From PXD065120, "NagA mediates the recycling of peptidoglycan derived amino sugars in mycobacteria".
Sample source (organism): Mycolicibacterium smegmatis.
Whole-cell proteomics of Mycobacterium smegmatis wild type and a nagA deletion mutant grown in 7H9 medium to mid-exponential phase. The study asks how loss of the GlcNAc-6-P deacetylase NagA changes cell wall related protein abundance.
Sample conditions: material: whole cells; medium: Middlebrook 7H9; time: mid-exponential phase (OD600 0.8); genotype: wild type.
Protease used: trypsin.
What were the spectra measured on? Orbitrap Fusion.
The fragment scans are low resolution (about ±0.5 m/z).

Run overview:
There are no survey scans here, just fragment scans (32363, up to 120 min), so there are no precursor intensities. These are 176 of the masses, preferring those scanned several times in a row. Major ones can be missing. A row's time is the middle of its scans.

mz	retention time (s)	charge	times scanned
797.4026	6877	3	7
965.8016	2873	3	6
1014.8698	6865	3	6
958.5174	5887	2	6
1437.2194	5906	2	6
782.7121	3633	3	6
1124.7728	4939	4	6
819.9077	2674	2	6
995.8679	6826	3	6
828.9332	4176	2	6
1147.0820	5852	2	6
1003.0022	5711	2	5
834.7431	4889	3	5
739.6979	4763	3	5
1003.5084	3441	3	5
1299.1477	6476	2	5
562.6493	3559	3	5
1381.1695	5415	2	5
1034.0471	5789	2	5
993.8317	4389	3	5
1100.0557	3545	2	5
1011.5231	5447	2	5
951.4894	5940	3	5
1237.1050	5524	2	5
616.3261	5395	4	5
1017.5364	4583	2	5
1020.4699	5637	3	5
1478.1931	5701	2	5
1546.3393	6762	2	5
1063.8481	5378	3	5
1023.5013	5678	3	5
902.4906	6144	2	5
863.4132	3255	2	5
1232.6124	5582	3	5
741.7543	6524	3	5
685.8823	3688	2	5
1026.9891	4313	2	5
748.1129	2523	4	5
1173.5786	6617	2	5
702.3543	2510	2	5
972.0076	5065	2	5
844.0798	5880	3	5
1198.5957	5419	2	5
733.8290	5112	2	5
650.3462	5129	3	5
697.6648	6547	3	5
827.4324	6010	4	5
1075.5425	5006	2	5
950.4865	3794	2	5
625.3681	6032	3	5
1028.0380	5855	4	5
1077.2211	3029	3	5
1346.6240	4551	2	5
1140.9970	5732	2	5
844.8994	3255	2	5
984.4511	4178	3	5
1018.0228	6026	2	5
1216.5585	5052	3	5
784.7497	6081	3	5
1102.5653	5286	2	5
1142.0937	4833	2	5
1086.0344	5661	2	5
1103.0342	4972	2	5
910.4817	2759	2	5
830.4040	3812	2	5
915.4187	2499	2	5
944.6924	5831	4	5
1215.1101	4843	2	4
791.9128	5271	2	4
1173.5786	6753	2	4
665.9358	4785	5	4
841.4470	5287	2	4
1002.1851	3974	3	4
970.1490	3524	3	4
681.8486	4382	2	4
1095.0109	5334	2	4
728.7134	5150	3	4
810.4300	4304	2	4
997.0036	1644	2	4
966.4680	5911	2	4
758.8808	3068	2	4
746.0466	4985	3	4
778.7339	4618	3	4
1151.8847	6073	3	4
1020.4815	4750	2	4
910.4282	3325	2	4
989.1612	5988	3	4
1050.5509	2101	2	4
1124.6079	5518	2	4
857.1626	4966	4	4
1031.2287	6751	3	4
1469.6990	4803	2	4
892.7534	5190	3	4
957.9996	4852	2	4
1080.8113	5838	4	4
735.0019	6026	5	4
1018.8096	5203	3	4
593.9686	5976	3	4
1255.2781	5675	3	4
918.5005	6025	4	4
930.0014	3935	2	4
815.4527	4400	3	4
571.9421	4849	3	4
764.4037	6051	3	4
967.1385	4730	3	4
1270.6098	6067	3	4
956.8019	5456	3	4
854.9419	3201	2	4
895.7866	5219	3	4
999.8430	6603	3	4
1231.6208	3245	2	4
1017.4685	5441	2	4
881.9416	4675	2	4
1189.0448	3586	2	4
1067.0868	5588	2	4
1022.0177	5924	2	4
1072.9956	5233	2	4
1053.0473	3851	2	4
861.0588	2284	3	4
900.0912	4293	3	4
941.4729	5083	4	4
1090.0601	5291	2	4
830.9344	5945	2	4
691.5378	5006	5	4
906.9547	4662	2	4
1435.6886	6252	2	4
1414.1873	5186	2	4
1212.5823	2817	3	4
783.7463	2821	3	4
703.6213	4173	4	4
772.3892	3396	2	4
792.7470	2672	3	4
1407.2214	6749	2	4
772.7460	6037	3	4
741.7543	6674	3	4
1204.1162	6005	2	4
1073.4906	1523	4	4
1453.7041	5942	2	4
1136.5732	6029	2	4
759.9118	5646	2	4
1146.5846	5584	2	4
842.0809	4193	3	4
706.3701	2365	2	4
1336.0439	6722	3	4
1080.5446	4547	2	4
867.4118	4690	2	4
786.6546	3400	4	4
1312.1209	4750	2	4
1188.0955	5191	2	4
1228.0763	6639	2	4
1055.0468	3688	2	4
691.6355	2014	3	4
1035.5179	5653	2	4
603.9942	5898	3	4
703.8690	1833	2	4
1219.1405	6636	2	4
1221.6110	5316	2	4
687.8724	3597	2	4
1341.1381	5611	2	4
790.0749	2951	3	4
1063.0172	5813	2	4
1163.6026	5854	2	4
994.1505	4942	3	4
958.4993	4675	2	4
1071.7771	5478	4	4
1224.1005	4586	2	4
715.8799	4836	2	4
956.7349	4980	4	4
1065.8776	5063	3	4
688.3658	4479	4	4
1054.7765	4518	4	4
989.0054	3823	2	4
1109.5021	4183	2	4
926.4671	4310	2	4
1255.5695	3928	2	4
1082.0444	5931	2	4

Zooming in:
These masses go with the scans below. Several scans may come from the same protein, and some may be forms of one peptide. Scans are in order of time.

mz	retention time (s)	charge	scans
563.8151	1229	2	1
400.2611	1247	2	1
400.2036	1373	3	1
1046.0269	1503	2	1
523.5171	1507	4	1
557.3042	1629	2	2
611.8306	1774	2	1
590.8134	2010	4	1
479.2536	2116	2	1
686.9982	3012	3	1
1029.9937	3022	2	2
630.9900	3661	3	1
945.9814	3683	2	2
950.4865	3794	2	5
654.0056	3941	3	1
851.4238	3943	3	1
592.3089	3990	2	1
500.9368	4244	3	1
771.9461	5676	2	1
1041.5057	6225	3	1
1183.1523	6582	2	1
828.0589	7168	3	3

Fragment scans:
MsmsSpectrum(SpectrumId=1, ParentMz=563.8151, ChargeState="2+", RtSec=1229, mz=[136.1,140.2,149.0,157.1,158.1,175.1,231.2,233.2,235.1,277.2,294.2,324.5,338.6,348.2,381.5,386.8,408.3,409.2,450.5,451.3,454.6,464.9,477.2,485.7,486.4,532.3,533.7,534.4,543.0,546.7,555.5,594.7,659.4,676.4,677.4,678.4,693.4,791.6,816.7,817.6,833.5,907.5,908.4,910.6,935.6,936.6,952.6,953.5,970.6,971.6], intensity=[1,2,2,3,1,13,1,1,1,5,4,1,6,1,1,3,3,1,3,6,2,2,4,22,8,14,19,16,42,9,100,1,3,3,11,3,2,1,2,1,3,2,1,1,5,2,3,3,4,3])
Possible sequences:
1. HRRPELYR: very high
Protein: NAD(+) synthase (MSMEI_6550, I7GG30)
Peak annotations: 175.1 is y1, 451.3 is y3, 677.4 is y5, 833.5 is y6, 294.2 is b2, 676.4 is b5, 952.6 is b7, 157.1 is y1-H2O, 408.3 is y6-H2O++, 486.4 is y7-H2O++, 277.2 is b2-NH3, 935.6 is b7-NH3, 136.1 is imm. Y, 678.4 is y5 isotope, 936.6 is b7-NH3 isotope

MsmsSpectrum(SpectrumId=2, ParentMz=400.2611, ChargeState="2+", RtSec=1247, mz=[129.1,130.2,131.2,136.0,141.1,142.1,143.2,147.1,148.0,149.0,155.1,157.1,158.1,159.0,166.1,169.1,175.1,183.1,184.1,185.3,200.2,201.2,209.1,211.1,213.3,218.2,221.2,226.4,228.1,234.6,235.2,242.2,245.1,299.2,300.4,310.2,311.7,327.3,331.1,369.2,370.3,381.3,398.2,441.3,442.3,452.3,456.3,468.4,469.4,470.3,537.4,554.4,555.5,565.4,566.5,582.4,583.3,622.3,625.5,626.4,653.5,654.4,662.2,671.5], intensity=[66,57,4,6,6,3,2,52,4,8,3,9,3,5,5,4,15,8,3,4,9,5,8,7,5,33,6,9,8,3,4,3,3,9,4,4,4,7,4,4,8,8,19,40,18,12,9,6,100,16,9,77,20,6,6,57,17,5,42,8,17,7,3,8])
Possible sequences:
1. RAVAALAK: very high
Protein: NAD(+) synthase (MSMEI_6550, I7GG30)
Peak annotations: 147.1 is y1, 218.2 is y2, 228.1 is b2, 327.3 is b3, 398.2 is b4, 469.4 is b5, 582.4 is b6, 653.5 is b7, 456.3 is y5-NH3, 211.1 is b2-NH3, 310.2 is b3-NH3, 381.3 is b4-NH3, 452.3 is b5-NH3, 565.4 is b6-NH3, 129.1 is a1, 299.2 is a3, 370.3 is a4, 200.2 is a2 or y2-H2O, 470.3 is b5 isotope, 583.3 is b6 isotope, 654.4 is b7 isotope

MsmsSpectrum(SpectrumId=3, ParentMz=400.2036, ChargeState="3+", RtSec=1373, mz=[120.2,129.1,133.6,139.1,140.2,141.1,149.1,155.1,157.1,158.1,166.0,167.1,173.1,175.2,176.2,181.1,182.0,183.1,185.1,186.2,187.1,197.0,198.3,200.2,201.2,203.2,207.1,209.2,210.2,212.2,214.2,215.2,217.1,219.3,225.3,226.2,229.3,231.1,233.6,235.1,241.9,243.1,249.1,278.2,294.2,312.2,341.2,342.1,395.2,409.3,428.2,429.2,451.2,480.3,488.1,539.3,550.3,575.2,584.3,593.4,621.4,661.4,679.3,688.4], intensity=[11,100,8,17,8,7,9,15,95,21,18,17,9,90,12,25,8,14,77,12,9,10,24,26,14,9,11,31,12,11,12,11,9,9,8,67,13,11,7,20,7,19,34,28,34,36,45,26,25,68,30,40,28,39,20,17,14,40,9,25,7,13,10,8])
Possible sequences:
1. RHEPEVFER: very high
Protein: Carbohydrate kinase FGGY (xylB, I7G8X4)
Peak annotations: 175.2 is y1, 451.2 is y3, 226.2 is y3++, 550.3 is y4, 679.3 is y5, 294.2 is b2, 212.2 is b3++, 157.1 is y1-H2O, 129.1 is a1, 395.2 is a3, 120.2 is imm. F

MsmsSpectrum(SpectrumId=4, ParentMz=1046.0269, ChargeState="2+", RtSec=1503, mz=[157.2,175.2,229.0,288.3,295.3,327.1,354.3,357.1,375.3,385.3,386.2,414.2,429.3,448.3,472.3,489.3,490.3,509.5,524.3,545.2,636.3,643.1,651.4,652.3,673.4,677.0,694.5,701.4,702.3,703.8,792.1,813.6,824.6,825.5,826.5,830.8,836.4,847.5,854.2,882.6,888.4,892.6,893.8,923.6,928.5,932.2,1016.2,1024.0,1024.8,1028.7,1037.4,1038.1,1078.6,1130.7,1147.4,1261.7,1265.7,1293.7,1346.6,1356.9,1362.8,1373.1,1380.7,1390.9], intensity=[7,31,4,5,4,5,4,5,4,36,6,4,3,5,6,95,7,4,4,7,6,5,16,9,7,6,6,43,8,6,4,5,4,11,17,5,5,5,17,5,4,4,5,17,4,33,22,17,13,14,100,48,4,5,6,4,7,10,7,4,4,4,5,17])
Possible sequences:
1. VERPQTSYTAKEPDNSIR: very high
Protein: Putative thiosulfate sulfurtransferase (MSMEG_5789, A0R4C9)
Peak annotations: 175.2 is y1, 288.3 is y2, 375.3 is y3, 489.3 is y4, 701.4 is y6, 1130.7 is y10, 1293.7 is y11, 1380.7 is y12, 854.2 is y15++, 932.2 is y16++, 385.3 is b3, 1261.7 is b11, 1390.9 is b12, 157.2 is y1-H2O, 472.3 is y4-NH3, 694.5 is b6-NH3, 1037.4 is prec-H2O++, 386.2 is b3 isotope, 490.3 is y4 isotope, 702.3 is y6 isotope

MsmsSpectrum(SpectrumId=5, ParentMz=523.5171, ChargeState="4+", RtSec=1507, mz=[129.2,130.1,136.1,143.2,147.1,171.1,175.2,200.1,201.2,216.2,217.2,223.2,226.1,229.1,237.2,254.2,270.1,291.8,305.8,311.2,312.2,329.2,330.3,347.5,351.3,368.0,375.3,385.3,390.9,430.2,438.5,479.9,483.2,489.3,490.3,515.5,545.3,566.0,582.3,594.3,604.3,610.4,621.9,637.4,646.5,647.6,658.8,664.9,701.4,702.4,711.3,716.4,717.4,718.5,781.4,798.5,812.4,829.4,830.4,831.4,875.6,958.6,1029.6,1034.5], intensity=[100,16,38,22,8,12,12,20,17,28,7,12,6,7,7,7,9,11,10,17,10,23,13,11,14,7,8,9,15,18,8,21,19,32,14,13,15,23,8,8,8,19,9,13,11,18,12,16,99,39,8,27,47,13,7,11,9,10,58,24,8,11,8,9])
The same neutral mass as scan 4, at another charge and at about the same time. Recurring here: that scan's b3, y1, y3, y4 and y6.
Possible sequences:
1. VERPQTSYTAKEPDNSIR: very high
Protein: Putative thiosulfate sulfurtransferase (MSMEG_5789, A0R4C9)
Peak annotations: 175.2 is y1, 375.3 is y3, 489.3 is y4, 604.3 is y5, 701.4 is y6, 351.3 is y6++, 830.4 is y7, 958.6 is y8, 479.9 is y8++, 1029.6 is y9, 515.5 is y9++, 566.0 is y10++, 647.6 is y11++, 621.9 is y16+++, 664.9 is y17+++, 229.1 is b2, 385.3 is b3, 610.4 is b5, 305.8 is b5++, 711.3 is b6, 798.5 is b7, 812.4 is y7-H2O, 781.4 is b7-NH3, 582.3 is a5, 136.1 is imm. Y, 490.3 is y4 isotope, 702.4 is y6 isotope, 831.4 is y7 isotope

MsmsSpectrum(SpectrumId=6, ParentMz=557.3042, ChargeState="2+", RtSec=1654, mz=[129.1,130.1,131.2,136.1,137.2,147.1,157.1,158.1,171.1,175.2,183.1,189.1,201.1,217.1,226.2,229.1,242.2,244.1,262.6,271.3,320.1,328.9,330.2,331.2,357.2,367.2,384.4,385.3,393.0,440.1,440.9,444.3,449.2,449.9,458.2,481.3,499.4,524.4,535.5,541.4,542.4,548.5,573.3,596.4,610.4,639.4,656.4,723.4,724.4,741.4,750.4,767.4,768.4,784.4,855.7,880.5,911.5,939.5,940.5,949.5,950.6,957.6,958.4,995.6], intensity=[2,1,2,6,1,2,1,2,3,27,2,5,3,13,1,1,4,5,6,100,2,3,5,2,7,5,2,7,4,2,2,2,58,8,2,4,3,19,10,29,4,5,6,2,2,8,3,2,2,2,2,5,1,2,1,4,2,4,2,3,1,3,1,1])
Possible sequences:
1. TDLQDPIRR: very high
Protein: Putative thiosulfate sulfurtransferase (MSMEG_5789, A0R4C9)
Peak annotations: 175.2 is y1, 331.2 is y2, 444.3 is y3, 541.4 is y4, 271.3 is y4++, 656.4 is y5, 328.9 is y5++, 784.4 is y6, 449.2 is y7++, 217.1 is b2, 330.2 is b3, 458.2 is b4, 573.3 is b5, 939.5 is b8, 524.4 is y4-NH3, 639.4 is y5-NH3, 767.4 is y6-NH3, 880.5 is y7-NH3, 189.1 is a2, 542.4 is y4 isotope, 768.4 is y6-NH3 isotope, 940.5 is b8 isotope

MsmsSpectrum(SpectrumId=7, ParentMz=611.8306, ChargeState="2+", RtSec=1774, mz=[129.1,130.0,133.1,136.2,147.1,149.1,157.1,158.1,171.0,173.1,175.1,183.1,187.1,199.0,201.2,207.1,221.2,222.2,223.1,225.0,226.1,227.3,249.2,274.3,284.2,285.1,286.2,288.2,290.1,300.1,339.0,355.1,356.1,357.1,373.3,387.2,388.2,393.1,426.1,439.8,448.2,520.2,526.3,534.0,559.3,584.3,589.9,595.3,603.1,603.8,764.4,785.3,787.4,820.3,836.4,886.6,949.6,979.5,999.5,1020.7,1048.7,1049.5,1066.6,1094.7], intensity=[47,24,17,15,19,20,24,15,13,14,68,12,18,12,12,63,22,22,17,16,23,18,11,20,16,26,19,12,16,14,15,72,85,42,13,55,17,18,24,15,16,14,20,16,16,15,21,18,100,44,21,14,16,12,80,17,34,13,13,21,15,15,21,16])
Possible sequences:
1. RSTVYGGDLVR: very high
Protein: Uncharacterized protein (MSMEI_2439, I7G066)
Peak annotations: 175.1 is y1, 274.3 is y2, 387.2 is y3, 559.3 is y5, 439.8 is y8++, 979.5 is y9, 1066.6 is y10, 534.0 is y10++, 836.4 is b8, 949.6 is b9, 1048.7 is b10, 226.1 is b2-H2O, 129.1 is a1, 603.1 is prec-H2O++, 603.8 is prec-NH3++, 136.2 is imm. Y, 388.2 is y3 isotope

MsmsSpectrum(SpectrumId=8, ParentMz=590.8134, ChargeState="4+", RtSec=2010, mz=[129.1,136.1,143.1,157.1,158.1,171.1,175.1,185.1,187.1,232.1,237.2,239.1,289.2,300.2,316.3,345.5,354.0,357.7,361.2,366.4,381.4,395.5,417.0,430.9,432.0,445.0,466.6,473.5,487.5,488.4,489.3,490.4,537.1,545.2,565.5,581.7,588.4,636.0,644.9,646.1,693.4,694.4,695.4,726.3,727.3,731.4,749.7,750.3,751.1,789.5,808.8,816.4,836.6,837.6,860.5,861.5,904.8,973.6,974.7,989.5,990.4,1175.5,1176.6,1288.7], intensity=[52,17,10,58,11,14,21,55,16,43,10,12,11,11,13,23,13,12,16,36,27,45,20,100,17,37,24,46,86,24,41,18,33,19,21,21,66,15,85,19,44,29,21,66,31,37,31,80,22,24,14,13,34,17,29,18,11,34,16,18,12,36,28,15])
Possible sequences:
1. LAVLRPGEHVLGEEEGGKQEGR: very high
Protein: inositol-phosphate phosphatase (suhB, I7FCA6)
Peak annotations: 175.1 is y1, 232.1 is y2, 361.2 is y3, 489.3 is y4, 731.4 is y7, 366.4 is y7++, 860.5 is y8, 989.5 is y9, 1175.5 is y11, 588.4 is y11++, 1288.7 is y12, 644.9 is y12++, 904.8 is y17++, 693.4 is y19+++, 726.3 is y20+++, 185.1 is b2, 836.6 is b8, 973.6 is b9, 487.5 is b9++, 537.1 is b10++, 636.0 is y12-H2O++, 157.1 is a2 or y1-H2O, 837.6 is b8 isotope, 861.5 is y8 isotope, 974.7 is b9 isotope, 990.4 is y9 isotope, 1176.6 is y11 isotope

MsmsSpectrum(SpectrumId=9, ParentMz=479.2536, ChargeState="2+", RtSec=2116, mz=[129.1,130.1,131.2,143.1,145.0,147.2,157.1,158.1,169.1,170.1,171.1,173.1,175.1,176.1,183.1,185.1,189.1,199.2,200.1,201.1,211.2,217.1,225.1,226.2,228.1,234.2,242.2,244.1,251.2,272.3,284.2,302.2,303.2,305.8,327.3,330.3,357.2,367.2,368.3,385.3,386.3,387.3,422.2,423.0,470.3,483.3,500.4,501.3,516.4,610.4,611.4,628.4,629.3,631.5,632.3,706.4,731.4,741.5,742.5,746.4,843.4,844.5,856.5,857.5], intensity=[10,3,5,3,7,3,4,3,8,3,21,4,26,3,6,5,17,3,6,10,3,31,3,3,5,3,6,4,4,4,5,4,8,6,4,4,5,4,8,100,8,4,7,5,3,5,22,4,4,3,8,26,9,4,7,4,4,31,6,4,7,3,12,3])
Compared with scan 6, this peptide measures about 156.10 Da lighter. Recurring here: scan 6's b2, b3 and y1. Moved by the same mass: that scan's y4 to 385.3 (y3 here), y5 to 500.4 (y4 here), y6 to 628.4 (y5 here).
Possible sequences:
1. TDLQDPIR: very high
Protein: Putative thiosulfate sulfurtransferase (MSMEG_5789, A0R4C9)
Peak annotations: 175.1 is y1, 385.3 is y3, 500.4 is y4, 628.4 is y5, 741.5 is y6, 856.5 is y7, 217.1 is b2, 330.3 is b3, 368.3 is y3-NH3, 483.3 is y4-NH3, 610.4 is y5-H2O, 199.2 is b2-H2O, 189.1 is a2, 302.2 is a3, 386.3 is y3 isotope, 501.3 is y4 isotope, 629.3 is y5 isotope, 742.5 is y6 isotope, 857.5 is y7 isotope

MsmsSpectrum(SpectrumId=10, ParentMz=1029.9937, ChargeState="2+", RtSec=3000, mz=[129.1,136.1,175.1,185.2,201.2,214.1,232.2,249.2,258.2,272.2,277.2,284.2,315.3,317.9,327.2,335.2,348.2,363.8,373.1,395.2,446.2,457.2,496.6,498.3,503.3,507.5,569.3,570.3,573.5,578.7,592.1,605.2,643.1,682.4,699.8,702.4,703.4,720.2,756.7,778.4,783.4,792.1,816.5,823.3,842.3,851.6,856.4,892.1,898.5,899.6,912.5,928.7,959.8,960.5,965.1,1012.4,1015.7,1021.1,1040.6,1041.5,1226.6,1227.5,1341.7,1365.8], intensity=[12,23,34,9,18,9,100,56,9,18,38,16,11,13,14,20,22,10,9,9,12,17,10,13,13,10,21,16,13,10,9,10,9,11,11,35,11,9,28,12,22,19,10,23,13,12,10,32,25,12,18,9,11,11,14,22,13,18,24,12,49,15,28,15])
Possible sequences:
1. LYAEAGLDGEKETIAYC[Carbamidomethyl]R: very high
Protein: Putative thiosulfate sulfurtransferase (MSMEG_5789, A0R4C9)
Peak annotations: 175.1 is y1, 335.2 is y2, 498.3 is y3, 569.3 is y4, 682.4 is y5, 783.4 is y6, 912.5 is y7, 1040.6 is y8, 1226.6 is y10, 1341.7 is y11, 792.1 is y14++, 856.4 is y15++, 892.1 is y16++, 277.2 is b2, 348.2 is b3, 605.2 is b6, 249.2 is a2, 1021.1 is prec-H2O++, 136.1 is imm. Y, 1041.5 is y8 isotope, 1227.5 is y10 isotope

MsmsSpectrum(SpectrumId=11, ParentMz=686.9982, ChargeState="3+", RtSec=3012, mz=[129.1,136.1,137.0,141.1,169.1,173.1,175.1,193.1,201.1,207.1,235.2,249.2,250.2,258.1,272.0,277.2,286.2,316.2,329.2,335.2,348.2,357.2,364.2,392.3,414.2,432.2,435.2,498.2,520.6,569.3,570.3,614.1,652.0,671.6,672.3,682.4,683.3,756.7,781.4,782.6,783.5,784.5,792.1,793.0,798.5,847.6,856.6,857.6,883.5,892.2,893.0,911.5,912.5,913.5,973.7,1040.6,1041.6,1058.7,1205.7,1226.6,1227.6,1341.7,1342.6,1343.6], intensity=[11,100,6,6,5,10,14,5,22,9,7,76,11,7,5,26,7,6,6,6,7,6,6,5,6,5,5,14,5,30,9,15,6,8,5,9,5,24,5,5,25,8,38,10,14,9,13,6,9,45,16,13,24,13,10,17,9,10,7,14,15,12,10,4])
The same neutral mass as scan 10, at another charge and at about the same time. Recurring here: scan 10's y6, y7, y8, y10, y11, y14++, y15++ and y16++.
Possible sequences:
1. LYAEAGLDGEKETIAYC[Carbamidomethyl]R: very high
Protein: Putative thiosulfate sulfurtransferase (MSMEG_5789, A0R4C9)
Peak annotations: 175.1 is y1, 335.2 is y2, 498.2 is y3, 569.3 is y4, 682.4 is y5, 783.5 is y6, 392.3 is y6++, 912.5 is y7, 1040.6 is y8, 1226.6 is y10, 614.1 is y10++, 1341.7 is y11, 671.6 is y11++, 756.7 is y13++, 792.1 is y14++, 856.6 is y15++, 892.2 is y16++, 973.7 is y17++, 277.2 is b2, 348.2 is b3, 781.4 is b15++, 847.6 is y15-H2O++, 249.2 is a2, 136.1 is imm. Y, 570.3 is y4 isotope, 683.3 is y5 isotope, 784.5 is y6 isotope, 913.5 is y7 isotope, 1041.6 is y8 isotope, 1342.6 is y11 isotope

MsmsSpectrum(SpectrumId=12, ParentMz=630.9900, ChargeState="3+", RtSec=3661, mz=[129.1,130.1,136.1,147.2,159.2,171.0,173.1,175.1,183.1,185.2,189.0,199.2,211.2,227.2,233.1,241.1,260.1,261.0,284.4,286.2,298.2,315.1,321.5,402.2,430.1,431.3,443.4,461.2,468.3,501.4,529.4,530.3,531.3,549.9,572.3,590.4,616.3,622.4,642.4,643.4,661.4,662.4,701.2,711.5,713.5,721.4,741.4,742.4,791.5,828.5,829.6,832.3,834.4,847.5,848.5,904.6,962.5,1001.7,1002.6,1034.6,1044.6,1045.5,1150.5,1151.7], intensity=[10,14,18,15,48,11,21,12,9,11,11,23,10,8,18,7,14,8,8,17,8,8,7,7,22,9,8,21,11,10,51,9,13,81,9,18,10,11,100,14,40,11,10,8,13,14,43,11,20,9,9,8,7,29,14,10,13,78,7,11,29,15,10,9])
Possible sequences:
1. ARSDVLVSTDWAESNLK: very high
Protein: Putative thiosulfate sulfurtransferase (MSMEG_5789, A0R4C9)
Peak annotations: 147.2 is y1, 461.2 is y4, 590.4 is y5, 661.4 is y6, 847.5 is y7, 962.5 is y8, 1150.5 is y10, 832.3 is y15++, 315.1 is b3, 529.4 is b5, 642.4 is b6, 741.4 is b7, 828.5 is b8, 1044.6 is b10, 130.1 is y1-NH3, 443.4 is y4-H2O, 572.3 is y5-H2O, 298.2 is b3-NH3, 402.2 is a4, 713.5 is a7, 159.2 is imm. W, 530.3 is b5 isotope, 662.4 is y6 isotope, 742.4 is b7 isotope, 848.5 is y7 isotope, 1045.5 is b10 isotope

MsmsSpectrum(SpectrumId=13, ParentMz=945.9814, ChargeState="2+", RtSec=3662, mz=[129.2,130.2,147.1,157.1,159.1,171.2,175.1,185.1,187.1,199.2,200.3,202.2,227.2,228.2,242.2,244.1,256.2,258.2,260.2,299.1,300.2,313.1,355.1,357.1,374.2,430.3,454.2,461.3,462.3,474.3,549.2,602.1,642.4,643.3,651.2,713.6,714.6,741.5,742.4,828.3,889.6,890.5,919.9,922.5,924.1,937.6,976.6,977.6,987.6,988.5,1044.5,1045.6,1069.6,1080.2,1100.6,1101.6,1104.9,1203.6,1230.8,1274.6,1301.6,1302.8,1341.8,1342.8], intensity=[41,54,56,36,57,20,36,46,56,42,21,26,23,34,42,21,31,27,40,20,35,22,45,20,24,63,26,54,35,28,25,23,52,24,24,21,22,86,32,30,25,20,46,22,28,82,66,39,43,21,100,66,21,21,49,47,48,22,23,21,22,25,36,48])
The same neutral mass as scan 12, at another charge and at about the same time. Recurring here: scan 12's b6, b7, b8, b10, y1 and y4.
Possible sequences:
1. ARSDVLVSTDWAESNLK: very high
Protein: Putative thiosulfate sulfurtransferase (MSMEG_5789, A0R4C9)
Peak annotations: 147.1 is y1, 260.2 is y2, 374.2 is y3, 461.3 is y4, 228.2 is b2, 430.3 is b4, 642.4 is b6, 741.5 is b7, 828.3 is b8, 1044.5 is b10, 1301.6 is b12, 129.2 is y1-H2O, 242.2 is y2-H2O, 357.1 is y3-NH3, 159.1 is imm. W, 742.4 is b7 isotope, 1045.6 is b10 isotope

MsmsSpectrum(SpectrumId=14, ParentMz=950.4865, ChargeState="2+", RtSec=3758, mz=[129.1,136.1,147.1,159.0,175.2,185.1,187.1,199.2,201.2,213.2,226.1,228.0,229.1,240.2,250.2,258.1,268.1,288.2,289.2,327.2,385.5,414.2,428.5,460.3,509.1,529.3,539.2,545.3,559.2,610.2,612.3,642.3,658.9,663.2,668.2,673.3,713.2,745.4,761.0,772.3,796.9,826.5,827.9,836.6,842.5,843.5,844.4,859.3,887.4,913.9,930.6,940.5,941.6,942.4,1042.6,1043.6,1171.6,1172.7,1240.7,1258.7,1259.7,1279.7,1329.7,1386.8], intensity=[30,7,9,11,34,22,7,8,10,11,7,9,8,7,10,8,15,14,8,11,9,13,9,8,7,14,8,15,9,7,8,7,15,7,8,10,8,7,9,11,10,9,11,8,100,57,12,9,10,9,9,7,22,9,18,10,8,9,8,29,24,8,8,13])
Possible sequences:
1. IDPSTGASETVPGEVATLR: very high
Protein: Uncharacterized protein (MSMEI_2439, I7G066)
Peak annotations: 175.2 is y1, 288.2 is y2, 460.3 is y4, 745.4 is y7, 842.5 is y8, 1042.6 is y10, 1171.6 is y11, 1258.7 is y12, 1329.7 is y13, 1386.8 is y14, 836.6 is y17++, 229.1 is b2, 642.3 is b7, 1240.7 is y12-H2O, 201.2 is a2, 843.5 is y8 isotope, 1043.6 is y10 isotope, 1259.7 is y12 isotope

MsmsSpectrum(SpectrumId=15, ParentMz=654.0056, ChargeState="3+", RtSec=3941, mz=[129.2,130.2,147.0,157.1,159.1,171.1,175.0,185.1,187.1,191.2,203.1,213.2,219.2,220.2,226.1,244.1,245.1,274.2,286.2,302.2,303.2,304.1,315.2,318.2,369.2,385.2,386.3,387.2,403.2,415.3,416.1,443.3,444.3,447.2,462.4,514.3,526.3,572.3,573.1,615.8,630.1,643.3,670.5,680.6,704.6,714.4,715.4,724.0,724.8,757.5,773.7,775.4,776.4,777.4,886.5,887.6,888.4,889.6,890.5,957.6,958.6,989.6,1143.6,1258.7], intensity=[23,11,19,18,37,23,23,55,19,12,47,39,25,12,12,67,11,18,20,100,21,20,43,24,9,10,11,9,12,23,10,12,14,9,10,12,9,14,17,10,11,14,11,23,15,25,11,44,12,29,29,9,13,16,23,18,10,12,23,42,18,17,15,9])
Possible sequences:
1. SDVLVSTDWAESNLKAPK: very high
Protein: Putative thiosulfate sulfurtransferase (MSMEG_5789, A0R4C9)
Peak annotations: 147.0 is y1, 244.1 is y2, 315.2 is y3, 443.3 is y4, 670.5 is y6, 757.5 is y7, 886.5 is y8, 957.6 is y9, 1143.6 is y10, 572.3 is y10++, 1258.7 is y11, 630.1 is y11++, 680.6 is y12++, 724.0 is y13++, 773.7 is y14++, 203.1 is b2, 302.2 is b3, 415.3 is b4, 514.3 is b5, 185.1 is b2-H2O, 175.0 is a2, 274.2 is a3, 159.1 is imm. W, 958.6 is y9 isotope

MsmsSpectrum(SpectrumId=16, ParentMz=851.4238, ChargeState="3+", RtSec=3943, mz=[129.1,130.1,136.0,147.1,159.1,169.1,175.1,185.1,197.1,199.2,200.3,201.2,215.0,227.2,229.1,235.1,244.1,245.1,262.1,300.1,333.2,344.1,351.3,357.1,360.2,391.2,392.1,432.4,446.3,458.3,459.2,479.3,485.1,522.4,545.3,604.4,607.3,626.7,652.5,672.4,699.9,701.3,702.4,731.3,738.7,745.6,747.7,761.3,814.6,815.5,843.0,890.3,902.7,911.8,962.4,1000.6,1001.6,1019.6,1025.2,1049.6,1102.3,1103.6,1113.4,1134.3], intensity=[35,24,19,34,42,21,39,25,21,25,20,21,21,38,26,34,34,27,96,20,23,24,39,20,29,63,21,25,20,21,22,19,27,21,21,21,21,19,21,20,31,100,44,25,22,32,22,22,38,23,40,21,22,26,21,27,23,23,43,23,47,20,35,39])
Possible sequences:
1. FNELPEHDKTVELWLPHYER: very high
Protein: Uncharacterized protein (MSMEI_2439, I7G066)
Peak annotations: 175.1 is y1, 604.4 is y4, 701.3 is y5, 351.3 is y5++, 1000.6 is y7, 1113.4 is y8, 1025.2 is y16++, 262.1 is b2, 391.2 is b3, 244.1 is b2-H2O, 136.0 is imm. Y, 159.1 is imm. W, 392.1 is b3 isotope, 702.4 is y5 isotope

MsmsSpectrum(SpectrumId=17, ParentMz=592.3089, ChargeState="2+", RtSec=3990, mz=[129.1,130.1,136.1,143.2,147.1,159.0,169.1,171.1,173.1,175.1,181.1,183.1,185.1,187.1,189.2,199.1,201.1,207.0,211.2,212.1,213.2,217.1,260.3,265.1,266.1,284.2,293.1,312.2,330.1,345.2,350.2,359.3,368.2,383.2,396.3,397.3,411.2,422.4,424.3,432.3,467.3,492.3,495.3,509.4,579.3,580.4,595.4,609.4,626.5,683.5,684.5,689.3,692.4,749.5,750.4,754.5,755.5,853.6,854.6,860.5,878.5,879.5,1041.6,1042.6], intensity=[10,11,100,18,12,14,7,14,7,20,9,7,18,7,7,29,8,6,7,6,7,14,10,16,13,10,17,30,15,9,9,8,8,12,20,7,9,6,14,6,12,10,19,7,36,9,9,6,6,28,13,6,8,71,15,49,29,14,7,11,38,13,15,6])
Possible sequences:
1. AAYEGISFGIR: very high
Protein: Carbohydrate kinase FGGY (xylB, I7G8X4)
Peak annotations: 175.1 is y1, 345.2 is y3, 492.3 is y4, 579.3 is y5, 692.4 is y6, 749.5 is y7, 878.5 is y8, 1041.6 is y9, 143.2 is b2, 860.5 is y8-H2O, 136.1 is imm. Y, 580.4 is y5 isotope, 750.4 is y7 isotope, 879.5 is y8 isotope, 1042.6 is y9 isotope

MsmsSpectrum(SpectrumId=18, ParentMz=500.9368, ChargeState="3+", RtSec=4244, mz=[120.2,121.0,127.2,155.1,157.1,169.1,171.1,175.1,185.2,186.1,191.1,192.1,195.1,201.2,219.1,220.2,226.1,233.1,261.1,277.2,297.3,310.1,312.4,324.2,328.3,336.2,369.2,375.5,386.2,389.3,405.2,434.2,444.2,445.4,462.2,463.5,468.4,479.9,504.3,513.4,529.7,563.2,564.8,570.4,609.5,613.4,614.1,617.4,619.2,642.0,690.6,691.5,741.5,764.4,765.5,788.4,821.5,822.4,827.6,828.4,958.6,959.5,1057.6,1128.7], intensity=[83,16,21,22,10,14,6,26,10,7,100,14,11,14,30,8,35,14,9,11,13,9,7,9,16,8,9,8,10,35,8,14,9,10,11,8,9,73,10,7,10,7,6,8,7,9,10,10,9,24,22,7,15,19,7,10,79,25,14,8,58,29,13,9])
Possible sequences:
1. AFGPAVHGFLDTIR: very high
Protein: Uncharacterized protein (MSMEI_2439, I7G066)
Peak annotations: 175.1 is y1, 389.3 is y3, 504.3 is y4, 617.4 is y5, 764.4 is y6, 821.5 is y7, 958.6 is y8, 479.9 is y8++, 1057.6 is y9, 529.7 is y9++, 1128.7 is y10, 564.8 is y10++, 613.4 is y11++, 642.0 is y12++, 219.1 is b2, 444.2 is b5, 369.2 is b8++, 157.1 is y1-H2O, 201.2 is b2-H2O, 191.1 is a2, 120.2 is imm. F, 765.5 is y6 isotope, 822.4 is y7 isotope, 959.5 is y8 isotope

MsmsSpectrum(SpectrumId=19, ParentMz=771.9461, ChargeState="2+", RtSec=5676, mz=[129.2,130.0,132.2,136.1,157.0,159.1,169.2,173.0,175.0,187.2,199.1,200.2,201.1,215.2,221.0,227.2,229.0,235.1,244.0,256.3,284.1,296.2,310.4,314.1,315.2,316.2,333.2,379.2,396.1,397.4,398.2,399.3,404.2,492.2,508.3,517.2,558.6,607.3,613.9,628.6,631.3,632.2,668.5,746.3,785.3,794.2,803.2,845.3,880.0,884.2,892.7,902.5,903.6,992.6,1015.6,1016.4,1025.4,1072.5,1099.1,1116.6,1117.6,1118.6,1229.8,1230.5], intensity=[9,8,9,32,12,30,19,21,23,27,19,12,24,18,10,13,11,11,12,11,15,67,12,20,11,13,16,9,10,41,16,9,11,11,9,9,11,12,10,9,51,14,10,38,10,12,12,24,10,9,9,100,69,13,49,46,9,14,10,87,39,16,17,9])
Possible sequences:
1. ISLITLGVDNLAASR: very high
Protein: Glyoxalase/bleomycin resistance protein/dioxygenase (MSMEG_1021, A0QR82)
Peak annotations: 175.0 is y1, 333.2 is y3, 404.2 is y4, 517.2 is y5, 631.3 is y6, 746.3 is y7, 845.3 is y8, 902.5 is y9, 1015.6 is y10, 508.3 is y10++, 1116.6 is y11, 1229.8 is y12, 201.1 is b2, 314.1 is b3, 157.0 is y1-H2O, 296.2 is b3-H2O, 173.0 is a2, 632.2 is y6 isotope, 903.6 is y9 isotope, 1117.6 is y11 isotope

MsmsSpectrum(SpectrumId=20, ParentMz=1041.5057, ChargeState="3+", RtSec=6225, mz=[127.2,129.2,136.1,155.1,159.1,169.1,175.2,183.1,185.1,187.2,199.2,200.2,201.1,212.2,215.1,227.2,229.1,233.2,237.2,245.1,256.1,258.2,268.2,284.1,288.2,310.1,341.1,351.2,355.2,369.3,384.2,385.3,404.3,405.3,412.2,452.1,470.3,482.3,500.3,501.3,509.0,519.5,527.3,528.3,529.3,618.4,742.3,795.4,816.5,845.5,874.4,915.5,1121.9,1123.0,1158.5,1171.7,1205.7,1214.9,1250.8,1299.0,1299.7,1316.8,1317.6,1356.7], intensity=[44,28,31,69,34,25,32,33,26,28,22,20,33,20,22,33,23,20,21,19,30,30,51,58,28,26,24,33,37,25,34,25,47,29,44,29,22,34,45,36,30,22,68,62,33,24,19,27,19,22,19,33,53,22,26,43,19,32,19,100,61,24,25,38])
Possible sequences:
1. GPEGADPASVAFDAVDHGISAGADVVVVDTAGR: high
Protein: Signal recognition particle receptor FtsY (ftsY, I7G6I1)
Peak annotations: 175.2 is y1, 404.3 is y4, 618.4 is y6, 816.5 is y8, 915.5 is y9, 1158.5 is y12, 1316.8 is y14, 1121.9 is y23++, 1214.9 is y25++, 1299.0 is y27++, 155.1 is b2, 284.1 is b3, 341.1 is b4, 412.2 is b5, 527.3 is b6, 215.1 is y2-NH3, 1205.7 is y25-H2O++, 127.2 is a2, 256.1 is a3, 1356.7 is y28++ or a15

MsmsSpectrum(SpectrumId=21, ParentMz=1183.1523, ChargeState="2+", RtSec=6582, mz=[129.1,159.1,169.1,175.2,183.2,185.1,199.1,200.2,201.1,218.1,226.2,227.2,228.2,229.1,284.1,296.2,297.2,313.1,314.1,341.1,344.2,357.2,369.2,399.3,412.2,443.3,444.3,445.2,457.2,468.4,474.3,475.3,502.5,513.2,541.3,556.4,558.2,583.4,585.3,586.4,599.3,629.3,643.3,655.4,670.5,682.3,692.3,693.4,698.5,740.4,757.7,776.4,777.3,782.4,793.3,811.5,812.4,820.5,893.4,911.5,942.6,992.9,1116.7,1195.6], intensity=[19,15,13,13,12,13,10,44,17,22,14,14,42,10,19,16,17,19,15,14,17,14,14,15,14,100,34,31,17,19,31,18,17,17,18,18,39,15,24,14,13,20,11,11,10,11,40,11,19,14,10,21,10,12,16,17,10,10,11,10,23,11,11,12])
Possible sequences:
1. AAVDEVLLVLDATIGQNSLPQAK: high
Protein: Signal recognition particle receptor FtsY (ftsY, I7G6I1)
Peak annotations: 218.1 is y2, 443.3 is y4, 556.4 is y5, 643.3 is y6, 942.6 is y9, 357.2 is b4, 585.3 is b6, 698.5 is b7, 811.5 is b8, 129.1 is y1-H2O, 200.2 is y2-H2O, 740.4 is y7-NH3, 444.3 is y4 isotope, 812.4 is b8 isotope

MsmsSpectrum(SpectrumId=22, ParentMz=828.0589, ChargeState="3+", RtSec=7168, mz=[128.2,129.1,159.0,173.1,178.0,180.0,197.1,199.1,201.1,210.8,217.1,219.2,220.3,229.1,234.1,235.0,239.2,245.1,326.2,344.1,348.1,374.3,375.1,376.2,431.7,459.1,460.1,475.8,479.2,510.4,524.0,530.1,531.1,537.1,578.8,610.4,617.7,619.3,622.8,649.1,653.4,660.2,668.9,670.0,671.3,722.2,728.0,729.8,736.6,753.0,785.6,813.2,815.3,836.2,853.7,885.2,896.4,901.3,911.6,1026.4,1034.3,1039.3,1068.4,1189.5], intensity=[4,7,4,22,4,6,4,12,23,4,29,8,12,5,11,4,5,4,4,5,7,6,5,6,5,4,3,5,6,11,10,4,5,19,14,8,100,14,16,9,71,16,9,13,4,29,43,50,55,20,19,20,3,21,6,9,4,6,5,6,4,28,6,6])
Possible sequences:
1. TVFVEVDEDTSAYDTGHIEGAVK: high
Protein: Putative thiosulfate sulfurtransferase (MSMEG_5789, A0R4C9)
Peak annotations: 374.3 is y4, 911.6 is y9, 1026.4 is y10, 1189.5 is y11, 201.1 is b2, 348.1 is b3, 1034.3 is b9, 129.1 is y1-H2O, 229.1 is y2-NH3, 173.1 is a2

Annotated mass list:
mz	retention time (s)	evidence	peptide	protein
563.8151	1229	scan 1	HRRPELYR	NAD(+) synthase (I7GG30)
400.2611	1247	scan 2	RAVAALAK	NAD(+) synthase (I7GG30)
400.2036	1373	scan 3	RHEPEVFER	xylB
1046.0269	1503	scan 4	VERPQTSYTAKEPDNSIR	MSMEG_5789
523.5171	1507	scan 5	VERPQTSYTAKEPDNSIR	MSMEG_5789
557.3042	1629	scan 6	TDLQDPIRR	MSMEG_5789
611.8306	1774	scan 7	RSTVYGGDLVR	Uncharacterized protein (I7G066)
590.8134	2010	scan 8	LAVLRPGEHVLGEEEGGKQEGR	suhB
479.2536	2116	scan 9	TDLQDPIR	MSMEG_5789
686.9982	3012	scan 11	LYAEAGLDGEKETIAYC[Carbamidomethyl]R	MSMEG_5789
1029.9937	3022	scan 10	LYAEAGLDGEKETIAYC[Carbamidomethyl]R	MSMEG_5789
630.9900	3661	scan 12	ARSDVLVSTDWAESNLK	MSMEG_5789
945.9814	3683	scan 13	ARSDVLVSTDWAESNLK	MSMEG_5789
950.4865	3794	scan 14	IDPSTGASETVPGEVATLR	Uncharacterized protein (I7G066)
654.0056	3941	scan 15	SDVLVSTDWAESNLKAPK	MSMEG_5789
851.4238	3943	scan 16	FNELPEHDKTVELWLPHYER	Uncharacterized protein (I7G066)
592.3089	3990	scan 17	AAYEGISFGIR	xylB
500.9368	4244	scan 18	AFGPAVHGFLDTIR	Uncharacterized protein (I7G066)
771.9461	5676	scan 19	ISLITLGVDNLAASR	Glyoxalase/bleomycin resistance protein/dioxygenase (A0QR82)
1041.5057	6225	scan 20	GPEGADPASVAFDAVDHGISAGADVVVVDTAGR	ftsY
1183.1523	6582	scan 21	AAVDEVLLVLDATIGQNSLPQAK	ftsY
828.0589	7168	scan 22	TVFVEVDEDTSAYDTGHIEGAVK	MSMEG_5789

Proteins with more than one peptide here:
- Scans 1 and 2: 2 peptides of NAD(+) synthase (MSMEI_6550, I7GG30). These scans cover residues 27-34 and 255-262 of its 264 residues.
- Scans 3 and 17: 2 peptides of Carbohydrate kinase FGGY (xylB, I7G8X4). These scans cover residues 144-152 and 370-380 of its 493 residues.
- Scans 4, 5, 6, 9, 10, 11, 12, 13, 15 and 22: 7 peptides of Putative thiosulfate sulfurtransferase (MSMEG_5789, A0R4C9). These scans cover residues 2-44, 49-57, 128-145 and 217-234 of its 277 residues.
- Scans 7, 14, 16 and 18: 4 peptides of Uncharacterized protein (MSMEI_2439, I7G066). These scans cover residues 103-152 and 251-264 of its 407 residues.
- Scans 20 and 21: 2 peptides of Signal recognition particle receptor FtsY (ftsY, I7G6I1). These scans cover residues 358-390 and 412-434 of its 496 residues.